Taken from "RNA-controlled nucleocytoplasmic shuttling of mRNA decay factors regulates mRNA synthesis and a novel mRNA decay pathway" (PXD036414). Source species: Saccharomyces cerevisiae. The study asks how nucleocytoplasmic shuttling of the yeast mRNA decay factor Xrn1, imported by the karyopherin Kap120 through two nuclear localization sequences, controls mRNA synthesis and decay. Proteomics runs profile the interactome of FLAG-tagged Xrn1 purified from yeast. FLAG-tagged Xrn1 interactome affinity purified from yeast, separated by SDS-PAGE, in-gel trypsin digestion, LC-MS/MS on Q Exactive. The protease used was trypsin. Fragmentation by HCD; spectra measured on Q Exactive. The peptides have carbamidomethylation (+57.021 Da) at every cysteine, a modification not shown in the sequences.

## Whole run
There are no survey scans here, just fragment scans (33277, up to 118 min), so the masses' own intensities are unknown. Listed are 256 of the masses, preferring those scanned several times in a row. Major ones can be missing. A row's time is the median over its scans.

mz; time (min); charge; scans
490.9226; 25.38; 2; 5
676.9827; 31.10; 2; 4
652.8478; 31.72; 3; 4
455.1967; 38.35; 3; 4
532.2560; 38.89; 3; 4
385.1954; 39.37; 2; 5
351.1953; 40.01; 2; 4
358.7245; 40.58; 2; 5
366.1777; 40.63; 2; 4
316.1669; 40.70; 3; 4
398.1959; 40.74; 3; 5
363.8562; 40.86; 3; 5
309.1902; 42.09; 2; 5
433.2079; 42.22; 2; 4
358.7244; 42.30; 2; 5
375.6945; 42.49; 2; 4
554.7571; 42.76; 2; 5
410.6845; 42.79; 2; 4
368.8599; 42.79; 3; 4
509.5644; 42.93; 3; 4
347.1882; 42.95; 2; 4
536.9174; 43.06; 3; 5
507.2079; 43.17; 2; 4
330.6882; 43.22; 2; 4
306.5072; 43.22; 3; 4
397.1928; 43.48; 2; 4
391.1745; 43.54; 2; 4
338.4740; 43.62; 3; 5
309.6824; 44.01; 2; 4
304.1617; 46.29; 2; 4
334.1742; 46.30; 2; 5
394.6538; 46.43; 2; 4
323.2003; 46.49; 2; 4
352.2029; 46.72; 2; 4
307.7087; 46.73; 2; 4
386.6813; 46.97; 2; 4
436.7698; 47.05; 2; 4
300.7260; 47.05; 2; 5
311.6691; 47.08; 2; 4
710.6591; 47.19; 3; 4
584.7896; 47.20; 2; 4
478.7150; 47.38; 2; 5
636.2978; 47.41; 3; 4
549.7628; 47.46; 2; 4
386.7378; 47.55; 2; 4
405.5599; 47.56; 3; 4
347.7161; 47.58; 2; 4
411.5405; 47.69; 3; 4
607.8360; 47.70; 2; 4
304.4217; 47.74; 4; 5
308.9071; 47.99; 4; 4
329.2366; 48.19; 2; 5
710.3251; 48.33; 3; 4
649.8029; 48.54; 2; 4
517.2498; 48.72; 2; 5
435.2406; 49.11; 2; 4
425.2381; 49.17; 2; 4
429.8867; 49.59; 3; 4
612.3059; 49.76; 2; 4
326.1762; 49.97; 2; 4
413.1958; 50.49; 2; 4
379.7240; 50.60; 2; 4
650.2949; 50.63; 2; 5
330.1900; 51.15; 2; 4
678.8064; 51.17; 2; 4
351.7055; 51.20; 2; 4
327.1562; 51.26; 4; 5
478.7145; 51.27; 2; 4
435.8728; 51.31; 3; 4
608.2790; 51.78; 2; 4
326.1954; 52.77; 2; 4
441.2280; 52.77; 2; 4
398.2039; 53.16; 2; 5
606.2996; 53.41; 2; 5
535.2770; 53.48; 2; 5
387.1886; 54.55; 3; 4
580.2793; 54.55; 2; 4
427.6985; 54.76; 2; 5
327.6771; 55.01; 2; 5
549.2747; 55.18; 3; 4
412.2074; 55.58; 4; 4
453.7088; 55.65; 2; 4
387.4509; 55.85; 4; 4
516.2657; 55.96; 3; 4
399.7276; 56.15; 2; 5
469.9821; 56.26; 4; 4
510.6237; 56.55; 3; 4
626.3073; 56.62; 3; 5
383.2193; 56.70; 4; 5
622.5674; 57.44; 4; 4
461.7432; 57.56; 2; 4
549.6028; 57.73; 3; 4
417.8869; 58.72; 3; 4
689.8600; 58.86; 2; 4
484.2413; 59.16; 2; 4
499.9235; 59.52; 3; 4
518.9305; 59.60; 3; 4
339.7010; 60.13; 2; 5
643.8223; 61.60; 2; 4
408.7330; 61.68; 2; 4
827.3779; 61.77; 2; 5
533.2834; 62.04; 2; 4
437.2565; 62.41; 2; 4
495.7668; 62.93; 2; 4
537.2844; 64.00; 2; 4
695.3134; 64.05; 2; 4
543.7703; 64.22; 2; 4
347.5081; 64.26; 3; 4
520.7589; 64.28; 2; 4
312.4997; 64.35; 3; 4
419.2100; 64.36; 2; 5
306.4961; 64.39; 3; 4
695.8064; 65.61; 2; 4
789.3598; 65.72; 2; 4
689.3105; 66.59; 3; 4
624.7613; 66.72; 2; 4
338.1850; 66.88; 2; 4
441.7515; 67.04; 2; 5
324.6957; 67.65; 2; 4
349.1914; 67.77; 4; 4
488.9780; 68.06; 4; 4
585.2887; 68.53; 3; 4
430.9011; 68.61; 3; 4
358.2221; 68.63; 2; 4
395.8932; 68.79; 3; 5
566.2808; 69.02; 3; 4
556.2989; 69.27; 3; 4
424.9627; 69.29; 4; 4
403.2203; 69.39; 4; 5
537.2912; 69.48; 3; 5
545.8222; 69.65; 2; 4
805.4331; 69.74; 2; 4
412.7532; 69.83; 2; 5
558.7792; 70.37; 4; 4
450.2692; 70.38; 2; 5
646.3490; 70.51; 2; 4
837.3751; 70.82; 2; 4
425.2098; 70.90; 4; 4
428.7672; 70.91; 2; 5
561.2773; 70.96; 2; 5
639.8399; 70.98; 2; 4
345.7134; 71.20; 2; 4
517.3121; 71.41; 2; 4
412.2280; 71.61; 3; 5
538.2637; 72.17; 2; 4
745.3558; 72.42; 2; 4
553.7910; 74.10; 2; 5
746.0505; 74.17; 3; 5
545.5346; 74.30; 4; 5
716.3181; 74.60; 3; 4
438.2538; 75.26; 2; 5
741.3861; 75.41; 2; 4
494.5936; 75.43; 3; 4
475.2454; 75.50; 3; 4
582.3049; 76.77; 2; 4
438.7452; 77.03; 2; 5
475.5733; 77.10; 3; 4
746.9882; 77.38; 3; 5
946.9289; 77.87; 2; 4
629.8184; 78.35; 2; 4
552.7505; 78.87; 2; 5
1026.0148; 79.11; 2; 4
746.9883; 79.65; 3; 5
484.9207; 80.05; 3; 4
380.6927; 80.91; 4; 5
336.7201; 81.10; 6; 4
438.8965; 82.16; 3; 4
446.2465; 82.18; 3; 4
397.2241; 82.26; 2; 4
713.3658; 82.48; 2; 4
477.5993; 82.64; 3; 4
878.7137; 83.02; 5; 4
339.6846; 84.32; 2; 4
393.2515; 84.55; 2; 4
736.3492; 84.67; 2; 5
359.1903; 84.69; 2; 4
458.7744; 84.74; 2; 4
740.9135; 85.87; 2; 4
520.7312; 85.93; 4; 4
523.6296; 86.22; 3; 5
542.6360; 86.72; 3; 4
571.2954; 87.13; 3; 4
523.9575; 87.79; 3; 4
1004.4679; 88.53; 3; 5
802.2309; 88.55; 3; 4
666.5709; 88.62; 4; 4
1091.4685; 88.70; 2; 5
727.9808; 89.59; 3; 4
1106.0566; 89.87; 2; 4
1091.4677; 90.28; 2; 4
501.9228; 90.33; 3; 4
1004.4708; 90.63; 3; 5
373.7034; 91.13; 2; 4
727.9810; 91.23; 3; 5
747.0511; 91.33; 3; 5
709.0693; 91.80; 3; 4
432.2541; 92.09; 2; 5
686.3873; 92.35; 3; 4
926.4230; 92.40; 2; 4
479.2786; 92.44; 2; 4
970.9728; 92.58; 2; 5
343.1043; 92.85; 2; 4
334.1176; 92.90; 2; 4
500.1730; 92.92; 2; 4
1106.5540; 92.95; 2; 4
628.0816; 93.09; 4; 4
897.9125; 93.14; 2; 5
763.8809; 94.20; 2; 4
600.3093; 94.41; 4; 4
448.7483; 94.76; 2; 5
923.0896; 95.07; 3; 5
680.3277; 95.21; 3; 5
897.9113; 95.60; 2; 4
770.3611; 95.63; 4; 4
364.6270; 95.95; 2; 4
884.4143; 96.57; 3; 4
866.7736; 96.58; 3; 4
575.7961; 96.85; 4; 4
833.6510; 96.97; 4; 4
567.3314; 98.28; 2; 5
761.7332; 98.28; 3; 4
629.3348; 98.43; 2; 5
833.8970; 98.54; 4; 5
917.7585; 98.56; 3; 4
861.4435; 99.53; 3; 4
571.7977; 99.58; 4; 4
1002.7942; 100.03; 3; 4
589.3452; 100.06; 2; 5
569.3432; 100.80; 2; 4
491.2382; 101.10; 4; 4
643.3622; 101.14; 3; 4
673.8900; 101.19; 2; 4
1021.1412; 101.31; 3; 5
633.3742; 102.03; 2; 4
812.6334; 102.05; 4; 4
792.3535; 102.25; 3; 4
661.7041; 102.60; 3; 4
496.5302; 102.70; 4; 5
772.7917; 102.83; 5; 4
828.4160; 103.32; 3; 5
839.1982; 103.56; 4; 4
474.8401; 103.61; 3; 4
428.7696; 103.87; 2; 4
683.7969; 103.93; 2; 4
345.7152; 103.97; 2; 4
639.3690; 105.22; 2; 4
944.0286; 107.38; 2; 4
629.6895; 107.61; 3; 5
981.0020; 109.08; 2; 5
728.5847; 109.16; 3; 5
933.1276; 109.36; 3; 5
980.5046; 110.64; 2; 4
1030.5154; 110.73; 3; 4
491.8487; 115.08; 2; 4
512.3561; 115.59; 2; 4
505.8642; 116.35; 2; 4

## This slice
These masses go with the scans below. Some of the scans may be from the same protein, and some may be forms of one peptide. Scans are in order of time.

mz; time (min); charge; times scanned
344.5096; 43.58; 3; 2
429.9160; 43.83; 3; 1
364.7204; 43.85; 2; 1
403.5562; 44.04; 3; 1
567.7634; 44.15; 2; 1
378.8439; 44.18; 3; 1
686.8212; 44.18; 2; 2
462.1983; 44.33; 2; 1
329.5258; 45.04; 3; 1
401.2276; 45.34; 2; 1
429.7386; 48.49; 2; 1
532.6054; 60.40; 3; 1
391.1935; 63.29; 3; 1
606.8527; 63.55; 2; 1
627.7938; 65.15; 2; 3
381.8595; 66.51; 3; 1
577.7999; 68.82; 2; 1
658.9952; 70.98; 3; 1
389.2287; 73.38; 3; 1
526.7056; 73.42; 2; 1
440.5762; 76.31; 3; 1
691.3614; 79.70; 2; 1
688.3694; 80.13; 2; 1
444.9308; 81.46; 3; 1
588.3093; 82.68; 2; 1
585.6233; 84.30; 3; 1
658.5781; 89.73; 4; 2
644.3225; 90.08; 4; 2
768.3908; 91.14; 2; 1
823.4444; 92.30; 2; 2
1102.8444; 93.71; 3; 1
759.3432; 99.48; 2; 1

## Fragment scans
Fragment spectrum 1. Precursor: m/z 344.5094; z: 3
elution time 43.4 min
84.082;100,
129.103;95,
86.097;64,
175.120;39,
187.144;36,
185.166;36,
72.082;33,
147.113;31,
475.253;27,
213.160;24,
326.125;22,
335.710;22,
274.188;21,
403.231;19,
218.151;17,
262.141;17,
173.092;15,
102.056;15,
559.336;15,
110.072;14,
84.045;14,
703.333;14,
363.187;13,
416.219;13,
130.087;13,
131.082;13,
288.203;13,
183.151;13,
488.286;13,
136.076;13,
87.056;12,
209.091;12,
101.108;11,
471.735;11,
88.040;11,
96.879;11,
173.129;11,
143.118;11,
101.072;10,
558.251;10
Fragment assignments: 175.120 y(1) +R | 274.188 y(2) +V | 403.231 y(3) +E | 703.333 y(6) +DNA | 416.219 y(7)²⁺ +K | 558.251 b(5) | 471.735 y(8)-H2O²⁺ | 173.092 a(2) | 72.082 Imm-V | 84.045 Imm-E-H2O | 84.082 Imm-K-NH3 | 87.056 Imm-N | 88.040 Imm-D | 101.108 Imm-K | 102.056 Imm-E
Peptide: AEKDNAEVR
Conf.: 99%
Not ruled out: none found
Protein: T-complex protein 1 subunit eta (CCT7, P42943)

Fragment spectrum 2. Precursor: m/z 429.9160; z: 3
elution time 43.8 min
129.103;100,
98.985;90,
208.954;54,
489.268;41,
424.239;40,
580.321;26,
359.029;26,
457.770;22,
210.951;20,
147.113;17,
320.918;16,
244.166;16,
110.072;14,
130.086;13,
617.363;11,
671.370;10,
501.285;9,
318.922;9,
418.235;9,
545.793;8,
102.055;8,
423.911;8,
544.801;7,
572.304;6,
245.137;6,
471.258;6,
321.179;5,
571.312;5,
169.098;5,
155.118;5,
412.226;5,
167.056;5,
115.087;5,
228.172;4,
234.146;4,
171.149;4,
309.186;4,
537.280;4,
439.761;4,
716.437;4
Fragment assignments: 147.113 y(1) +K | 234.146 y(2) +S | 321.179 y(3) +S | 489.268 y(5) +PA | 245.137 y(5)²⁺ | 617.363 y(6) +K | 309.186 y(6)²⁺ | 716.437 y(7) +V | 457.770 y(9)²⁺ +PT | 501.285 y(10)²⁺ +S | 544.801 y(11)²⁺ +S | 580.321 y(12)²⁺ +A | 471.258 b(5) | 572.304 b(6) +T | 671.370 b(7) +V | 571.312 b(12)²⁺ | 129.103 y(1)-H2O | 130.086 y(1)-NH3 | 439.761 b(9)-H2O²⁺ | 423.911 p-H2O³⁺ | 424.239 p-NH3³⁺
Peptide: KASSPTVKPASSK
Conf.: 99%
Not ruled out: none found
Protein: Replication factor C subunit 1 (RFC1, P38630)

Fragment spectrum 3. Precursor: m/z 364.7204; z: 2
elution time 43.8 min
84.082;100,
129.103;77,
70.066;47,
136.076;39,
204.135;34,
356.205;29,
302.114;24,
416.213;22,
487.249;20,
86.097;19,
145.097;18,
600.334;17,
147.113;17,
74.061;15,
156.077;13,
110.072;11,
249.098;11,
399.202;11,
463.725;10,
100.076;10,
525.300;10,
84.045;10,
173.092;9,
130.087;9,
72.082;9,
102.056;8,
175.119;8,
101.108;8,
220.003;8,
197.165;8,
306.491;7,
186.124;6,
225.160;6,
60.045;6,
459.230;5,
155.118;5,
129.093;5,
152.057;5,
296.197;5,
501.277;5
Fragment assignments: 147.113 y(1) +K | 204.135 y(2) +G | 416.213 y(4) +PD | 487.249 y(5) +A | 600.334 y(6) +L | 525.300 b(5) | 129.103 y(1)-H2O | 130.087 y(1)-NH3 | 186.124 y(2)-H2O | 225.160 b(2)-NH3 | 296.197 b(3)-NH3 | 101.108 a(1) | 356.205 p-NH3²⁺ | 70.066 Imm-P | 84.082 Imm-K-NH3 | 86.097 Imm-L/I
Peptide: KLAPDGK
Conf.: 99%
Not ruled out: none found
Protein: Eukaryotic initiation factor 4F subunit p150 (TIF4631, P39935) (or a close relative)

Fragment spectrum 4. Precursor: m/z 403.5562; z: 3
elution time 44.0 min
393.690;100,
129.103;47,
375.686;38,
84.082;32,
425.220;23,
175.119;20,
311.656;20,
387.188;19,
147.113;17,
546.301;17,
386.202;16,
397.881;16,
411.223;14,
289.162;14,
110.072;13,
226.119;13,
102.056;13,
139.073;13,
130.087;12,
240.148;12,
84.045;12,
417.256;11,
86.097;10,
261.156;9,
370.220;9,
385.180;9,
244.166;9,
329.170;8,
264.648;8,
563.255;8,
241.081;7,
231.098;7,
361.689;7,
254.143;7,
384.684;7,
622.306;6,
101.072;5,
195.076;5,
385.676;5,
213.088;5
Fragment assignments: 147.113 y(1) +K | 261.156 y(2) +N | 370.220 b(3) +RVN | 254.143 b(4)²⁺ +H | 622.306 b(5) +D | 311.656 b(5)²⁺ | 375.686 b(6)²⁺ +Q | 425.220 b(7)²⁺ +V | 129.103 y(1)-H2O | 130.087 y(1)-NH3 | 397.881 p-NH3³⁺ | 84.045 Imm-Q-NH3 | 84.082 Imm-K-NH3 | 101.072 Imm-Q | 110.072 Imm-H
Peptide: RVNHDQVVNK
Conf.: 99%
Not ruled out: none found
Protein: tRNA (uracil-O(2)-)-methyltransferase (TRM44, Q02648)

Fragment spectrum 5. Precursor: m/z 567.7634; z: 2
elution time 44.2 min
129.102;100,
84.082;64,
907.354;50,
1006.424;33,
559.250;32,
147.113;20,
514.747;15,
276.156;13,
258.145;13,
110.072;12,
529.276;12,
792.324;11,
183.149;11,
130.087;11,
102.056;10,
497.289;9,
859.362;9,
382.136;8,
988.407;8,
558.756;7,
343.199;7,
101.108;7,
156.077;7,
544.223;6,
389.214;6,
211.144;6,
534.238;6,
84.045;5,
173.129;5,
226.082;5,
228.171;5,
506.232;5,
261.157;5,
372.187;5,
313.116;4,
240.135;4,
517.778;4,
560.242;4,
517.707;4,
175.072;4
Fragment assignments: 147.113 y(1) +K | 276.156 y(2) +E | 534.238 y(4) +EE | 792.324 y(6) +EE | 907.354 y(7) +D | 1006.424 y(8) +V | 228.171 b(2) +KV | 343.199 b(3) +D | 859.362 b(7) | 988.407 b(8) +E | 129.102 y(1)-H2O | 130.087 y(1)-NH3 | 258.145 y(2)-H2O | 211.144 b(2)-NH3 | 101.108 a(1) | 558.756 p-H2O²⁺ | 559.250 p-NH3²⁺ | 84.045 Imm-E-H2O | 84.082 Imm-K-NH3 | 102.056 Imm-E
Peptide: KVDEEEEEK
Conf.: 99%
Not ruled out: none found
Protein: Pescadillo homolog (NOP7, P53261)

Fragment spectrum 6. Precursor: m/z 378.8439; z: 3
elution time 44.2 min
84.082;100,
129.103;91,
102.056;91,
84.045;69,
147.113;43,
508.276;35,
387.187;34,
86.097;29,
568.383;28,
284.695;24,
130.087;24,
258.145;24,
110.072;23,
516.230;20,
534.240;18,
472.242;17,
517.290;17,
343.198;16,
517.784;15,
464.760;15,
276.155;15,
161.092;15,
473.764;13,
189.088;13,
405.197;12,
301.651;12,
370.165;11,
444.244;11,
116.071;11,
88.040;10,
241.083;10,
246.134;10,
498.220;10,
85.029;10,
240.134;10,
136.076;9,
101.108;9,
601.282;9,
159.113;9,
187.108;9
The same neutral mass as scan 5, at another charge and at about the same time. Shared peaks include scan 5's b(3), y(1), y(2) and y(4).
Fragment assignments: 147.113 y(1) +K | 276.155 y(2) +E | 405.197 y(3) +E | 534.240 y(4) +E | 343.198 b(3) +KVD | 472.242 b(4) +E | 601.282 b(5) +E | 129.103 y(1)-H2O | 130.087 y(1)-NH3 | 258.145 y(2)-H2O | 387.187 y(3)-H2O | 516.230 y(4)-H2O | 101.108 a(1) | 444.244 a(4) | 84.045 Imm-E-H2O | 84.082 Imm-K-NH3 | 88.040 Imm-D | 102.056 Imm-E
Peptide: KVDEEEEEK
Conf.: 99%
Not ruled out: none found
Protein: Pescadillo homolog (NOP7, P53261)

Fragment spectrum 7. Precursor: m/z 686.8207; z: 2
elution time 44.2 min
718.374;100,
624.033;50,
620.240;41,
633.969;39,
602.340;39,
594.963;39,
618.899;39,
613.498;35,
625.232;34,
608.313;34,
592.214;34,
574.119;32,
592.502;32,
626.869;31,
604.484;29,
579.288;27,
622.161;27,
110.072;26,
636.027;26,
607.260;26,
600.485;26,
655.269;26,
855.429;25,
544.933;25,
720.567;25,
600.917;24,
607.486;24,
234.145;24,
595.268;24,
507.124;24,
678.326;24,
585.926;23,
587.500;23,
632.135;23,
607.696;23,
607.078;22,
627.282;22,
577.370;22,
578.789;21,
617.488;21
Fragment assignments: 234.145 y(2) +SK | 718.374 y(7) | 855.429 y(8) +H | 578.789 y(11)²⁺ +ETA | 655.269 b(6) | 110.072 Imm-H | 579.288 y(11)²⁺+i
Peptide: TDETAHPTQSASK
Conf.: 90%
Not ruled out: none found
Protein: Eukaryotic initiation factor 4F subunit p150 (TIF4631, P39935)

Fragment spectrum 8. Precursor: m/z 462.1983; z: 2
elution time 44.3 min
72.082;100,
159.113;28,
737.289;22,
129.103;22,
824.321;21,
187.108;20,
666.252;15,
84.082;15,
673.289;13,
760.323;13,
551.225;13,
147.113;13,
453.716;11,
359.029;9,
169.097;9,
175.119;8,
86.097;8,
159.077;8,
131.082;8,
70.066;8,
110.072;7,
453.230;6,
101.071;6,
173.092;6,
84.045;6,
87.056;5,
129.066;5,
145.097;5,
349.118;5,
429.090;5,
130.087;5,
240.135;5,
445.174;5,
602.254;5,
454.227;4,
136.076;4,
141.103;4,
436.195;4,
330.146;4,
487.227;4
Fragment assignments: 175.119 y(1) +R | 436.195 y(3) +M[+15.9949]N | 551.225 y(4) +D | 666.252 y(5) +D | 737.289 y(6) +A | 824.321 y(7) +S | 187.108 b(2) +VS | 487.227 y(4)-CH4SO | 602.254 y(5)-CH4SO | 673.289 y(6)-CH4SO | 760.323 y(7)-CH4SO | 169.097 b(2)-H2O | 240.135 b(3)-H2O | 159.113 a(2) | 131.082 int SA-CO | 159.077 int SA | 72.082 Imm-V | 87.056 Imm-N
Peptide: VSADDM[+15.9949]NR
Conf.: 99%
Not ruled out: none found
Protein: T-complex protein 1 subunit eta (CCT7, P42943)

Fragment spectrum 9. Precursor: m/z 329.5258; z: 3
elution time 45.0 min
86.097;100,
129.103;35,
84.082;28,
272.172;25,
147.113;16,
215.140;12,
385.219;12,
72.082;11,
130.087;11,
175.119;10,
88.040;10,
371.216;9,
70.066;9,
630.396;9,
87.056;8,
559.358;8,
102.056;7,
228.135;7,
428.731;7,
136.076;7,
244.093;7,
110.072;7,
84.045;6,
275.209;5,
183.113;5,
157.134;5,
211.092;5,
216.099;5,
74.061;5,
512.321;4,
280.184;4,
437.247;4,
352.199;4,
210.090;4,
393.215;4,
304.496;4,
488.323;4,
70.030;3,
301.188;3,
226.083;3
Fragment assignments: 147.113 y(1) +K | 74.061 y(1)²⁺ | 275.209 y(2) +K | 488.323 y(4) +NV | 559.358 y(5) +A | 280.184 y(5)²⁺ | 630.396 y(6) +A | 437.247 y(8)²⁺ +NE | 228.135 b(2) +LN | 129.103 y(1)-H2O | 130.087 y(1)-NH3 | 371.216 y(7)-H2O²⁺ | 428.731 y(8)-NH3²⁺ | 216.099 int NE-CO | 226.083 int NE-H2O | 244.093 int NE | 72.082 Imm-V | 84.045 Imm-E-H2O | 84.082 Imm-K-NH3 | 86.097 Imm-L/I | 87.056 Imm-N | 102.056 Imm-E
Peptide: LNEAANVKK
Conf.: 99%
Not ruled out: none found
Protein: GMP synthase [glutamine-hydrolyzing] (GUA1, P38625)

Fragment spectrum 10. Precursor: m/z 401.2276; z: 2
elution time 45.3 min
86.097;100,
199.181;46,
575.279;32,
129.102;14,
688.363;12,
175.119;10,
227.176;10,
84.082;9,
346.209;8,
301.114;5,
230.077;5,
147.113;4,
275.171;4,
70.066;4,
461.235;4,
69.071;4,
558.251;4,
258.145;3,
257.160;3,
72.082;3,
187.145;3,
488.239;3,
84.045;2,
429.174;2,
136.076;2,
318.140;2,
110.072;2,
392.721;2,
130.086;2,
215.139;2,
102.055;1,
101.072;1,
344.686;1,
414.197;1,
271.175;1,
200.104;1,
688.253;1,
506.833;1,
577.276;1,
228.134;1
Fragment assignments: 147.113 y(1) +K | 275.171 y(2) +Q | 346.209 y(3) +A | 461.235 y(4) +D | 575.279 y(5) +N | 688.363 y(6) +I | 344.686 y(6)²⁺ | 227.176 b(2) +II | 129.102 y(1)-H2O | 130.086 y(1)-NH3 | 257.160 y(2)-H2O | 258.145 y(2)-NH3 | 558.251 y(5)-NH3 | 199.181 a(2) | 200.104 int AQ | 228.134 int IN | 230.077 int ND | 301.114 int NDA | 414.197 int INDA | 429.174 int NDAQ | 84.045 Imm-Q-NH3 | 84.082 Imm-K-NH3 | 86.097 Imm-L/I | 101.072 Imm-Q
Peptide: IINDAQK
Conf.: 99%
Not ruled out: none found
Protein: Pescadillo homolog (NOP7, P53261)

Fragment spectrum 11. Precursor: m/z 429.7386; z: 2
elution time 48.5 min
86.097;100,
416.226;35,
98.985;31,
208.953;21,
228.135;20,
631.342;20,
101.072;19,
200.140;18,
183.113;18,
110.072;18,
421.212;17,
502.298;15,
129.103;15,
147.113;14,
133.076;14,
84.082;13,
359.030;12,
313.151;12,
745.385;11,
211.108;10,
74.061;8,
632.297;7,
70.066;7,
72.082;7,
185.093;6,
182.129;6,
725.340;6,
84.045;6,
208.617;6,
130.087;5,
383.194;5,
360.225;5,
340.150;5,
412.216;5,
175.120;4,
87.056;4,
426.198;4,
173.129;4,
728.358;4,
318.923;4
Against scan 9, the neutral mass is about 128.09 Da lighter. The peaks in common include scan 9's b(2) and y(1). Moved by the same mass: that scan's y(4) to 360.225 (y(3) here), y(6) to 502.298 (y(5) here).
Fragment assignments: 147.113 y(1) +K | 360.225 y(3) +NV | 502.298 y(5) +AA | 631.342 y(6) +E | 745.385 y(7) +N | 228.135 b(2) +LN | 129.103 y(1)-H2O | 130.087 y(1)-NH3 | 728.358 y(7)-NH3 | 211.108 b(2)-NH3 | 340.150 b(3)-NH3 | 200.140 a(2) | 72.082 Imm-V | 84.045 Imm-E-H2O | 84.082 Imm-K-NH3 | 86.097 Imm-L/I | 87.056 Imm-N
Peptide: LNEAANVK
Conf.: 99%
Not ruled out: none found
Protein: GMP synthase [glutamine-hydrolyzing] (GUA1, P38625)

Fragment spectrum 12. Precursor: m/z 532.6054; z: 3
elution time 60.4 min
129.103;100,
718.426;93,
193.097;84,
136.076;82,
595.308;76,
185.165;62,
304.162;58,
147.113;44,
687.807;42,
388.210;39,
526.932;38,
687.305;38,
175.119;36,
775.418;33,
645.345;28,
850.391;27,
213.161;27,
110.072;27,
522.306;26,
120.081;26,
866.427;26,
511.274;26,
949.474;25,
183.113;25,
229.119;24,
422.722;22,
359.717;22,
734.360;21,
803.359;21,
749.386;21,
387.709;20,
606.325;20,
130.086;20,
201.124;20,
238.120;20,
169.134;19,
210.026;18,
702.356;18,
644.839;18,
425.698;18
Fragment assignments: 175.119 y(1) +R | 522.306 y(4) +AIY | 718.426 y(6) +PV | 359.717 y(6)²⁺ | 734.360 y(12)²⁺ | 702.356 y(12)-CH4SO²⁺ | 238.120 b(4)-H2O²⁺ | 511.274 p-CH4SO³⁺ | 526.932 p-NH3³⁺ | 110.072 Imm-H | 136.076 Imm-Y
Peptide: KYNSM[+15.9949]THPVAIYR
Conf.: 90%
Not ruled out: none found
Protein: Replication factor C subunit 1 (RFC1, P38630)

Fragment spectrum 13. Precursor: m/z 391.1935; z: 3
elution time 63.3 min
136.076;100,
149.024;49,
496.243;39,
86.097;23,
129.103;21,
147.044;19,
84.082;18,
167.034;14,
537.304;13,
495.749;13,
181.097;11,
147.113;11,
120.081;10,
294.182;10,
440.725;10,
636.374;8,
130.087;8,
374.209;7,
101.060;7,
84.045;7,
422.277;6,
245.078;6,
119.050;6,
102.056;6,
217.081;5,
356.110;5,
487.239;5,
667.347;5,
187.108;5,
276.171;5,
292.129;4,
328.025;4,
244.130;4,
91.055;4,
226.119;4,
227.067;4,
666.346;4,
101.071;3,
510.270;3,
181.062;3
Fragment assignments: 147.113 y(1) +K | 294.182 y(2) +F | 422.277 y(3) +K | 537.304 y(4) +D | 636.374 y(5) +V | 440.725 y(7)²⁺ +DE | 292.129 b(2) +YQ | 129.103 y(1)-H2O | 130.087 y(1)-NH3 | 276.171 y(2)-H2O | 374.209 y(6)-H2O²⁺ | 495.749 y(8)-H2O²⁺ | 496.243 y(8)-NH3²⁺ | 217.081 int DE-CO | 227.067 int DE-H2O | 244.130 int DK | 245.078 int DE | 84.045 Imm-E-H2O | 84.082 Imm-K-NH3 | 101.071 Imm-Q | 102.056 Imm-E | 120.081 Imm-F | 136.076 Imm-Y
Peptide: YQDEVDKFK
Conf.: 99%
Not ruled out: none found
Protein: tRNA pseudouridine synthase 1 (PUS1, Q12211)

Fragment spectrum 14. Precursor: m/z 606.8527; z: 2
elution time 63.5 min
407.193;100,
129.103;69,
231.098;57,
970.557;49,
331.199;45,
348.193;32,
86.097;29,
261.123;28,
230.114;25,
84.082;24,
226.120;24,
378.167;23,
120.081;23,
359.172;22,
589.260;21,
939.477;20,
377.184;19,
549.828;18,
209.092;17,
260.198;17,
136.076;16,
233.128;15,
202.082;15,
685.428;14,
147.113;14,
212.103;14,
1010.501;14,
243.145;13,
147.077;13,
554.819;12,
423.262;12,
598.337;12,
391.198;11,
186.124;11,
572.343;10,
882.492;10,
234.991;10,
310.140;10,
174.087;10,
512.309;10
Fragment assignments: 147.113 y(1) +K | 331.199 y(3) +PS | 572.343 y(5) +IQ | 685.428 y(6) +L | 970.557 y(9) +GDI | 549.828 y(10)²⁺ +K | 243.145 b(2) +NK | 882.492 b(8) | 129.103 y(1)-H2O | 226.120 b(2)-NH3 | 598.337 p-NH3²⁺ | 84.082 Imm-K-NH3 | 86.097 Imm-L/I
Peptide: NKGDILIQPSK
Conf.: 99%
Not ruled out: none found
Protein: Pescadillo homolog (NOP7, P53261)

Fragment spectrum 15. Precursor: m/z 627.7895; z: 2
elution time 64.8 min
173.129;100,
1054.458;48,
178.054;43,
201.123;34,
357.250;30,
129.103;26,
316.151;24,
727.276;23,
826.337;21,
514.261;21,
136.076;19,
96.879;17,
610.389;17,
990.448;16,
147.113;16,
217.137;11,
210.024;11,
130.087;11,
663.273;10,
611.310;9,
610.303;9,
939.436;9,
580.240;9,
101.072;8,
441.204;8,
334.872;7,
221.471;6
Fragment assignments: 147.113 y(1) +K | 580.240 y(5) | 727.276 y(6) +M[+15.9949] | 826.337 y(7) +V | 939.436 y(8) +L | 1054.458 y(9) +D | 201.123 b(2) +TV | 316.151 b(3) +D | 129.103 y(1)-H2O | 130.087 y(1)-NH3 | 663.273 y(6)-CH4SO | 173.129 a(2)
Peptide: TVDLVM[+15.9949]SCGEK
Conf.: 99%
Not ruled out: none found
Protein: Aspartokinase (HOM3, P10869)

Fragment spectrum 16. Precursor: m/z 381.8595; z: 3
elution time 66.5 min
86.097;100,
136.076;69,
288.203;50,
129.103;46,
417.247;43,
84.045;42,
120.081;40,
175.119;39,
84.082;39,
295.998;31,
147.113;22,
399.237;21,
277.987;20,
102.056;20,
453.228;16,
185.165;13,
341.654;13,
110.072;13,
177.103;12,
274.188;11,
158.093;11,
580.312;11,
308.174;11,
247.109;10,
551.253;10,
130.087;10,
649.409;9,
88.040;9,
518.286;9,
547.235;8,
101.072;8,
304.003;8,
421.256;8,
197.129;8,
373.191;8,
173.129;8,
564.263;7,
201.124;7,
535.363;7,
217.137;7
Fragment assignments: 175.119 y(1) +R | 288.203 y(2) +I | 417.247 y(3) +E | 580.312 y(4) +Y | 564.263 b(4) | 158.093 y(1)-NH3 | 399.237 y(3)-H2O | 547.235 b(4)-NH3 | 84.045 Imm-E-H2O | 84.082 Imm-K-NH3 | 86.097 Imm-L/I | 101.072 Imm-Q | 102.056 Imm-E | 120.081 Imm-F | 136.076 Imm-Y
Peptide: KFCQYEIR
Conf.: 98%
Not ruled out: none found
Protein: Phosphatidylethanolamine N-methyltransferase (CHO2, P05374)

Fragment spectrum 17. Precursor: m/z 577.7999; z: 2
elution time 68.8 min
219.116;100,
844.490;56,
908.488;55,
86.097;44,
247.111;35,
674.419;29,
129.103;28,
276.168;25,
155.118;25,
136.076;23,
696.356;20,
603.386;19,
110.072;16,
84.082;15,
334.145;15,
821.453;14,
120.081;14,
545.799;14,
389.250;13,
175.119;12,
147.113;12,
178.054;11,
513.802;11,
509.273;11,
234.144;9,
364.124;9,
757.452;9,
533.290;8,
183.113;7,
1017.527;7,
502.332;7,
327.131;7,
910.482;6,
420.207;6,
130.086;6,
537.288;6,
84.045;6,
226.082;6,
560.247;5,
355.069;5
Fragment assignments: 175.119 y(1) +R | 276.168 y(2) +T | 389.250 y(3) +I | 502.332 y(4) +L | 603.386 y(5) +T | 674.419 y(6) +A | 821.453 y(7) +M[+15.9949] | 908.488 y(8) +S | 247.111 b(2) +M[+15.9949]V | 334.145 b(3) +S | 757.452 y(7)-CH4SO | 844.490 y(8)-CH4SO | 183.113 b(2)-CH4SO | 219.116 a(2) | 545.799 p-CH4SO²⁺ | 86.097 Imm-L/I
Peptide: M[+15.9949]VSM[+15.9949]ATLITR
Conf.: 99%
Not ruled out: none found
Protein: tRNA pseudouridine synthase 1 (PUS1, Q12211)

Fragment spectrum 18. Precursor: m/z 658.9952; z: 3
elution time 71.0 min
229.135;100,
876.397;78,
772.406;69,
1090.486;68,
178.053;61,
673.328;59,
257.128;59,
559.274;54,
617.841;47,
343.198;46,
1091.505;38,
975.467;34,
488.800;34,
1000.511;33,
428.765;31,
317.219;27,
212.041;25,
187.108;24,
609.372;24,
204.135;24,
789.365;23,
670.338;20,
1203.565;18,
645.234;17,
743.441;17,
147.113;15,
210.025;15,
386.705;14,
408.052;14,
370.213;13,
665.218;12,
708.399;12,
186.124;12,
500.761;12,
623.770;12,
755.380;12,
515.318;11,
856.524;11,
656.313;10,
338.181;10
Fragment assignments: 147.113 y(1) +K | 559.274 y(5) | 789.365 y(7) +ET | 876.397 y(8) +S | 975.467 y(9) +V | 1090.486 y(10) +D | 1203.565 y(11) +I | 673.328 b(6) | 772.406 b(7) +V | 386.705 b(7)²⁺ | 1000.511 b(9) +ID | 500.761 b(9)²⁺ | 656.313 b(6)-NH3 | 708.399 b(7)-CH4SO | 755.380 b(7)-NH3 | 187.108 int VS
Peptide: KM[+15.9949]PVSNVIDVSETPEGEK
Conf.: 85%
Not ruled out: none found
Protein: Replication factor C subunit 1 (RFC1, P38630)

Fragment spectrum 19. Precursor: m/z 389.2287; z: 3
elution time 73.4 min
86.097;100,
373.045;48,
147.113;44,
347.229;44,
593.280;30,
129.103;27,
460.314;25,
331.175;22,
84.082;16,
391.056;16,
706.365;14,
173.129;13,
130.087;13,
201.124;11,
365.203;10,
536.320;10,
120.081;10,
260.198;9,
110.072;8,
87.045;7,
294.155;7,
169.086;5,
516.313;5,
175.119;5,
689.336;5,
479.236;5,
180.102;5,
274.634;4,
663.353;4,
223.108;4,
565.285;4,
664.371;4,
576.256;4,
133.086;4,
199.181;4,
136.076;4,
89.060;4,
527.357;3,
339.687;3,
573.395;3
Fragment assignments: 147.113 y(1) +K | 260.198 y(2) +L | 347.229 y(3) +S | 460.314 y(4) +I | 573.395 y(5) +L | 294.155 b(3) +GVH | 479.236 b(6) +AGG | 593.280 b(7) +N | 706.365 b(8) +L | 130.087 y(1)-NH3 | 576.256 b(7)-NH3 | 689.336 b(8)-NH3 | 129.103 a(2) | 565.285 a(7) | 173.129 int IS-CO | 201.124 int IS | 84.082 Imm-K-NH3 | 86.097 Imm-L/I | 110.072 Imm-H
Peptide: GVHAGGNLISLK
Conf.: 99%
Not ruled out: none found
Protein: tRNA pseudouridine synthase 1 (PUS1, Q12211)

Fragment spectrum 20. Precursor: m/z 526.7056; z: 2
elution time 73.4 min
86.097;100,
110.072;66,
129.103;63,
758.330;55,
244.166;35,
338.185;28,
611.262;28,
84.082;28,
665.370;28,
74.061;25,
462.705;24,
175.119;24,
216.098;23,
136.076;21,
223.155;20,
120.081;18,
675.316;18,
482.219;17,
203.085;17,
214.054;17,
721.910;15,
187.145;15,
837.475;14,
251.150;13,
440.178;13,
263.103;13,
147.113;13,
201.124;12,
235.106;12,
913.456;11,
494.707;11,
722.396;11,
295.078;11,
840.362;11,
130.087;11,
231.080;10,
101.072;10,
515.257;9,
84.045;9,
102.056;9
Fragment assignments: 175.119 y(1) +R | 482.219 y(3) +CF | 611.262 y(4) +E | 758.330 y(5) +F | 295.078 b(2) +M[+15.9949]M[+15.9949] | 231.080 b(2)-CH4SO | 494.707 p-CH4SO²⁺ | 84.045 Imm-E-H2O | 102.056 Imm-E | 120.081 Imm-F
Peptide: M[+15.9949]M[+15.9949]FECFR
Conf.: 99%
Not ruled out: none found
Protein: Eukaryotic initiation factor 4F subunit p150 (TIF4631, P39935) (or a close relative)

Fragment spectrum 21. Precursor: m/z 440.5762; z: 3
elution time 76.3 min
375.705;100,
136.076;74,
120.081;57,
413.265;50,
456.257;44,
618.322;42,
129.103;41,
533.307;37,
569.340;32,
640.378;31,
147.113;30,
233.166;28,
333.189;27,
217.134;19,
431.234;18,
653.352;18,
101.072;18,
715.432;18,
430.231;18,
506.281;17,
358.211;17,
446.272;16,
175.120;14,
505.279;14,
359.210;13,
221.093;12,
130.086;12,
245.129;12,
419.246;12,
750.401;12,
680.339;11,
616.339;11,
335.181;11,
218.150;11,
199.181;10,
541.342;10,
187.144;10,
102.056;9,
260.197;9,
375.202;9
Fragment assignments: 175.120 y(1) +R | 333.189 y(3) +SA | 446.272 y(4) +L | 533.307 y(5) +S | 680.339 y(6) +M[+15.9949] | 456.257 b(4) | 569.340 b(5) +I | 640.378 b(6) +A | 616.339 y(6)-CH4SO | 419.246 p-CH4SO³⁺ | 102.056 Imm-E
Peptide: RGLEIAM[+15.9949]SLSAR
Conf.: 99%
Not ruled out: none found
Protein: Methionine--tRNA ligase, cytoplasmic (MES1, P00958)

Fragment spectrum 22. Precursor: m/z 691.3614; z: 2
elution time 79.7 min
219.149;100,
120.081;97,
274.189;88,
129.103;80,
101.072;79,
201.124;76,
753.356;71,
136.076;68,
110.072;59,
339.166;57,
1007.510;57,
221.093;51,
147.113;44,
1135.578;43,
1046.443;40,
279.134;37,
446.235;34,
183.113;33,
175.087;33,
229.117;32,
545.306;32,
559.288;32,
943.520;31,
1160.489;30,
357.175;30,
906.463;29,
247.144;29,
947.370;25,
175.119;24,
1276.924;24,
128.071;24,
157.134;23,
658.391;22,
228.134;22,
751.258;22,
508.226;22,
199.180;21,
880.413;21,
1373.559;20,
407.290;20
Fragment assignments: 175.119 y(1) +R | 274.189 y(2) +V | 446.235 y(4) +GD | 545.306 y(5) +V | 658.391 y(6) +L | 906.463 y(8) +TM[+15.9949] | 1007.510 y(9) +T | 1135.578 y(10) +Q | 247.144 b(2) +FV | 943.520 y(9)-CH4SO | 559.288 b(5)-H2O | 219.149 a(2) | 101.072 Imm-Q | 120.081 Imm-F
Peptide: FVQTTM[+15.9949]LVGDVR
Conf.: 99%
Not ruled out: none found
Protein: Ribose-phosphate pyrophosphokinase 5 (PRS5, Q12265)

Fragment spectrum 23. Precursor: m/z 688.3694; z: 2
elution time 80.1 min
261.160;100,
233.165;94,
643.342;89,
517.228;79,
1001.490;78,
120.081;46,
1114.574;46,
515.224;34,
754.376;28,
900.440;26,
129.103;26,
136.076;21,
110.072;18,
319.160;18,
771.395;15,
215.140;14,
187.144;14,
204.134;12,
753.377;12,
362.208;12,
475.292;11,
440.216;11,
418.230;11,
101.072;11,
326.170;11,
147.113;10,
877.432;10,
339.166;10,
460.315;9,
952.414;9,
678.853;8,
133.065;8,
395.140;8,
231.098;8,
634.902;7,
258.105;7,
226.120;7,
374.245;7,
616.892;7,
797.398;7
Fragment assignments: 147.113 y(1) +K | 204.134 y(2) +G | 319.160 y(3) +D | 418.230 y(4) +V | 643.342 y(6) +PQ | 771.395 y(7) +Q | 900.440 y(8) +E | 1001.490 y(9) +T | 1114.574 y(10) +I | 261.160 b(2) +LF | 374.245 b(3) +I | 475.292 b(4) +T | 129.103 y(1)-H2O | 754.376 y(7)-NH3 | 233.165 a(2) | 187.144 int IT-CO | 215.140 int IT | 226.120 int QP | 231.098 int TE | 362.208 int FIT | 440.216 int PQVD | 101.072 Imm-Q | 120.081 Imm-F
Peptide: LFITEQPQVDGK isolated at M+1
Conf.: 99%
Not ruled out: none found
Protein: Histone-lysine N-methyltransferase, H3 lysine-36 specific (SET2, P46995)

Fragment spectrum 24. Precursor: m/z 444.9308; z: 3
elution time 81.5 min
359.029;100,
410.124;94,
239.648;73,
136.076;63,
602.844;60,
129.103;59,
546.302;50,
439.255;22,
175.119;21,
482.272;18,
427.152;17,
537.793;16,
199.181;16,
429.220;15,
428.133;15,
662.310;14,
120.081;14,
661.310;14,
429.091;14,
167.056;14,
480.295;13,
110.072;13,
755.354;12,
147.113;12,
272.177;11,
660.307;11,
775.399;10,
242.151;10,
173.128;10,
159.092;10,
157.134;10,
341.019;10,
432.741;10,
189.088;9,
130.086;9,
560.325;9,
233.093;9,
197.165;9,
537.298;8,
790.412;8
Fragment assignments: 175.119 y(1) +R | 239.648 y(3)²⁺ +FR | 432.741 y(7)²⁺ | 482.272 y(8)²⁺ +V | 546.302 y(9)²⁺ +Q | 602.844 y(10)²⁺ +L | 537.298 y(9)-H2O²⁺ | 537.793 y(9)-NH3²⁺ | 439.255 p-NH3³⁺ | 120.081 Imm-F
Peptide: KLQVSLADFRR
Conf.: 99%
Not ruled out: none found
Protein: Pescadillo homolog (NOP7, P53261)

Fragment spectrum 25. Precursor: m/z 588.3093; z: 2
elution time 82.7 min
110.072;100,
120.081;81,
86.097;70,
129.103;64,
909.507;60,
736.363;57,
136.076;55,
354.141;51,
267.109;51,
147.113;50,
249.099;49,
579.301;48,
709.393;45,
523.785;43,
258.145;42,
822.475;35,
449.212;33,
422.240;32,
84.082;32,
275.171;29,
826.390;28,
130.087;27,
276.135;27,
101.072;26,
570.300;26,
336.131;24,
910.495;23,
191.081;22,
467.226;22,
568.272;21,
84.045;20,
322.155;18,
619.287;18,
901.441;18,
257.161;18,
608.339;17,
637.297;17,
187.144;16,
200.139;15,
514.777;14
Fragment assignments: 147.113 y(1) +K | 275.171 y(2) +Q | 422.240 y(3) +F | 608.339 y(5) +SV | 709.393 y(6) +T | 822.475 y(7) +L | 909.507 y(8) +S | 523.785 y(9)²⁺ +H | 267.109 b(2) +[+42.0106]-SH | 354.141 b(3) +S | 467.226 b(4) +L | 568.272 b(5) +T | 901.441 b(8) +SVF | 129.103 y(1)-H2O | 130.087 y(1)-NH3 | 257.161 y(2)-H2O | 258.145 y(2)-NH3 | 514.777 y(9)-H2O²⁺ | 249.099 b(2)-H2O | 336.131 b(3)-H2O | 449.212 b(4)-H2O | 637.297 b(6)-H2O | 736.363 b(7)-H2O | 579.301 p-H2O²⁺ | 276.135 int FQ | 84.045 Imm-Q-NH3 | 84.082 Imm-K-NH3 | 86.097 Imm-L/I | 101.072 Imm-Q | 110.072 Imm-H | 120.081 Imm-F
Peptide: [+42.0106]-SHSLTSVFQK
Conf.: 99%
Not ruled out: none found
Protein: Cys-Gly metallodipeptidase DUG1 (DUG1, P43616)

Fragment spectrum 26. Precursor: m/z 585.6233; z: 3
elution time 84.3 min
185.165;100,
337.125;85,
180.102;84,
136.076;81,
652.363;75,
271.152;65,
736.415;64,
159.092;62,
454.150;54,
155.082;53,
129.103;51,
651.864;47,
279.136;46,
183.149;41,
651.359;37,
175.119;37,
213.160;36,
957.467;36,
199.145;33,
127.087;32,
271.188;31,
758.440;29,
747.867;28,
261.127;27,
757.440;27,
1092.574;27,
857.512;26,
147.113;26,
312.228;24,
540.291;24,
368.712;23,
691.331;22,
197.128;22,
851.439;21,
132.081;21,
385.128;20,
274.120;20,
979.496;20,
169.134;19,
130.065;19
Fragment assignments: 175.119 y(1) +R | 540.291 y(4) +HEV | 736.415 y(6) +PV | 368.712 y(6)²⁺ | 851.439 y(7) +D | 979.496 y(8) +Q | 1092.574 y(9) +L | 691.331 y(11)²⁺ +EC | 747.867 y(12)²⁺ +L | 261.127 b(2) +IM[+15.9949] | 197.128 b(2)-CH4SO
Peptide: IM[+15.9949]LECLQDPVHEVR
Conf.: 99%
Not ruled out: none found
Protein: Importin subunit beta-2 (KAP104, P38217)

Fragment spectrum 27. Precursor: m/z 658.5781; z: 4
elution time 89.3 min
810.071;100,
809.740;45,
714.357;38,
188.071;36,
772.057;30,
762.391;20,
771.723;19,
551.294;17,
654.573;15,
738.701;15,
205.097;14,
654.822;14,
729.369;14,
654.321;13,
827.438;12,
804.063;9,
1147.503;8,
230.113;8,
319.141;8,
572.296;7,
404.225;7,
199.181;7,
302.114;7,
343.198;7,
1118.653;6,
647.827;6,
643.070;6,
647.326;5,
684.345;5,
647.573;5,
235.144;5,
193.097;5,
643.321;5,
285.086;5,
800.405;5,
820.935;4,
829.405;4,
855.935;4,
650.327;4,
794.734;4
Fragment assignments: none
Peptide: unidentified

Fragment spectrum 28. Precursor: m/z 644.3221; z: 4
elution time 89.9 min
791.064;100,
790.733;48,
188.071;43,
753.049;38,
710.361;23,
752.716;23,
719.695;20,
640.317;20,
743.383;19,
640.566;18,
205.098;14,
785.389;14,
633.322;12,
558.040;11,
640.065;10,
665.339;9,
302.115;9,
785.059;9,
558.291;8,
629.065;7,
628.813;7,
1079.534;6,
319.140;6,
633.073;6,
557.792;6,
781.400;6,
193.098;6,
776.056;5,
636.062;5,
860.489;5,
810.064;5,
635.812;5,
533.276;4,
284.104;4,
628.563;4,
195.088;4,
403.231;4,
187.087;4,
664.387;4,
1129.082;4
Fragment assignments: none
Peptide: none found

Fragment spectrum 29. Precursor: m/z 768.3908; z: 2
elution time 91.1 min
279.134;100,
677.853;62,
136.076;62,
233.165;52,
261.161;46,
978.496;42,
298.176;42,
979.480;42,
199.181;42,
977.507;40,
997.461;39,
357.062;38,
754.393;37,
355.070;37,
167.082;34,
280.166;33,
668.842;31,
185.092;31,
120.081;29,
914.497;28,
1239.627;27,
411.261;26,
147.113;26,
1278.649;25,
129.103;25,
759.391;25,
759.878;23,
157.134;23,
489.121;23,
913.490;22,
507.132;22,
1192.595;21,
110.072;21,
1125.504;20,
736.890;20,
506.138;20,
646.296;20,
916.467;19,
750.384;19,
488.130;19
Fragment assignments: none
Peptide: unknown

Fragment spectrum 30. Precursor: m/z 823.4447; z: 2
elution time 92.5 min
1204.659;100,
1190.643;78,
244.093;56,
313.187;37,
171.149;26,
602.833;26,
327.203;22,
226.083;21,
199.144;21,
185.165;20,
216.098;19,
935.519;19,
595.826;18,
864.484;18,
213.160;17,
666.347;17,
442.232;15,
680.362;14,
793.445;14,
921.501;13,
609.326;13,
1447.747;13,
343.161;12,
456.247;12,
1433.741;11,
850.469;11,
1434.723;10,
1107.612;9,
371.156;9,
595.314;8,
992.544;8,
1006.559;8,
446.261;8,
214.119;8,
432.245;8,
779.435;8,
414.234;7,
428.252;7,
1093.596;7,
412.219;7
Fragment assignments: none
Peptide: not identified

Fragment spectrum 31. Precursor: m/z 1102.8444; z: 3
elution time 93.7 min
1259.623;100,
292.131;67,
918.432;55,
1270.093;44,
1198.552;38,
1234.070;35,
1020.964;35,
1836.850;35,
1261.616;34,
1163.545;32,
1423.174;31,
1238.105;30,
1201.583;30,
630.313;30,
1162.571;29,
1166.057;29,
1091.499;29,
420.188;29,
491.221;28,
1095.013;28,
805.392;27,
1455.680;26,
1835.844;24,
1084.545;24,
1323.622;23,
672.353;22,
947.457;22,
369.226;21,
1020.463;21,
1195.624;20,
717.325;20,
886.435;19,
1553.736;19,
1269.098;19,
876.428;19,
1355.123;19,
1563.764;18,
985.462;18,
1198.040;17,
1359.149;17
Fragment assignments: none
Peptide: no reliable match

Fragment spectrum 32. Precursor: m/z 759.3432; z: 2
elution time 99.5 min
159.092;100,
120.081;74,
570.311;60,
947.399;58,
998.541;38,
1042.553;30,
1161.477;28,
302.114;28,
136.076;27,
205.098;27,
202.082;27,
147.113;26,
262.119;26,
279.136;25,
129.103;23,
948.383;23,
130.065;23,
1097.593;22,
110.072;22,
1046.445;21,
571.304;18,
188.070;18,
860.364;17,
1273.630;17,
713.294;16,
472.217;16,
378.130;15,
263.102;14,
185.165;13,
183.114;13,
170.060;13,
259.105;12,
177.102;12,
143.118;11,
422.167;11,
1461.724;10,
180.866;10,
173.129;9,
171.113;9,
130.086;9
Fragment assignments: 147.113 y(1) +K | 713.294 y(5) | 860.364 y(6) +F | 947.399 y(7) +S | 1046.445 y(8) +V | 1161.477 y(9) +D | 171.113 b(2) +GL | 472.217 b(4) +WD | 129.103 y(1)-H2O | 130.086 y(1)-NH3 | 422.167 y(6)-NH3²⁺ | 143.118 a(2) | 302.114 int WD | 120.081 Imm-F | 136.076 Imm-Y | 159.092 Imm-W
Peptide: GLWDVSFCQYDK
Conf.: 99%
Not ruled out: none found
Protein: U3 small nucleolar RNA-associated protein 13 (UTP13, Q05946)

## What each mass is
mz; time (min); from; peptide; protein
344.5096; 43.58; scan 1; AEKDNAEVR; CCT7
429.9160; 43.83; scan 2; KASSPTVKPASSK; RFC1
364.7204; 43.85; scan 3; KLAPDGK; TIF4631 (or a close relative)
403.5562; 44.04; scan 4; RVNHDQVVNK; TRM44
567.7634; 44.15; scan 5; KVDEEEEEK; NOP7
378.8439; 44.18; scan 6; KVDEEEEEK; NOP7
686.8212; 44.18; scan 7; TDETAHPTQSASK; TIF4631
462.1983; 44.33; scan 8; VSADDM[+15.9949]NR; CCT7
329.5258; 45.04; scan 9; LNEAANVKK; GUA1
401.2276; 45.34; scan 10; IINDAQK; NOP7
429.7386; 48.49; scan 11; LNEAANVK; GUA1
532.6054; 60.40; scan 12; KYNSM[+15.9949]THPVAIYR; RFC1
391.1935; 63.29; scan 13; YQDEVDKFK; PUS1
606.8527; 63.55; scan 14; NKGDILIQPSK; NOP7
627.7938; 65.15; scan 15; TVDLVM[+15.9949]SCGEK; HOM3
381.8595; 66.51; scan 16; KFCQYEIR; CHO2
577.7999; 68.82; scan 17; M[+15.9949]VSM[+15.9949]ATLITR; PUS1
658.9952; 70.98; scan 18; KM[+15.9949]PVSNVIDVSETPEGEK; RFC1
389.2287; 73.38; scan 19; GVHAGGNLISLK; PUS1
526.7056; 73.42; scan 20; M[+15.9949]M[+15.9949]FECFR; TIF4631 (or a close relative)
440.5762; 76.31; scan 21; RGLEIAM[+15.9949]SLSAR; MES1
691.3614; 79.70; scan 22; FVQTTM[+15.9949]LVGDVR; PRS5
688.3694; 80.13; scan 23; LFITEQPQVDGK isolated at M+1; SET2
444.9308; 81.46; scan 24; KLQVSLADFRR; NOP7
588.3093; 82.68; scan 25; [+42.0106]-SHSLTSVFQK; DUG1
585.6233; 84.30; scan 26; IM[+15.9949]LECLQDPVHEVR; KAP104
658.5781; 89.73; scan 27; not assigned; -
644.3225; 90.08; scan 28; not assigned; -
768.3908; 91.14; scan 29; not assigned; -
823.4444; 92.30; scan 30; not assigned; -
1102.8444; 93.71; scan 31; not assigned; -
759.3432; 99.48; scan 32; GLWDVSFCQYDK; UTP13

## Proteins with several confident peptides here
- Scans 1 and 8: 2 peptides of T-complex protein 1 subunit eta (CCT7, P42943). These scans cover residues 252-260 and 318-325 of its 550 residues.
- Scans 2, 12 and 18: 3 peptides of Replication factor C subunit 1 (RFC1, P38630). These scans cover residues 51-68, 77-89 and 773-785 of its 861 residues.
- Scans 3, 7 and 20: 3 peptides of Eukaryotic initiation factor 4F subunit p150 (TIF4631, P39935). These scans cover residues 2-14, 591-597 and 763-769 of its 952 residues. 2 of the peptides could also come from a close relative.
- Scans 5, 6, 10, 14 and 24: 4 peptides of Pescadillo homolog (NOP7, P53261). These scans cover residues 24-34, 155-161, 341-351 and 544-552 of its 605 residues.
- Scans 9 and 11: 2 peptides of GMP synthase [glutamine-hydrolyzing] (GUA1, P38625). These scans cover residues 263-271 of its 525 residues.
- Scans 13, 17 and 19: 3 peptides of tRNA pseudouridine synthase 1 (PUS1, Q12211). These scans cover residues 136-147, 364-373 and 427-435 of its 544 residues.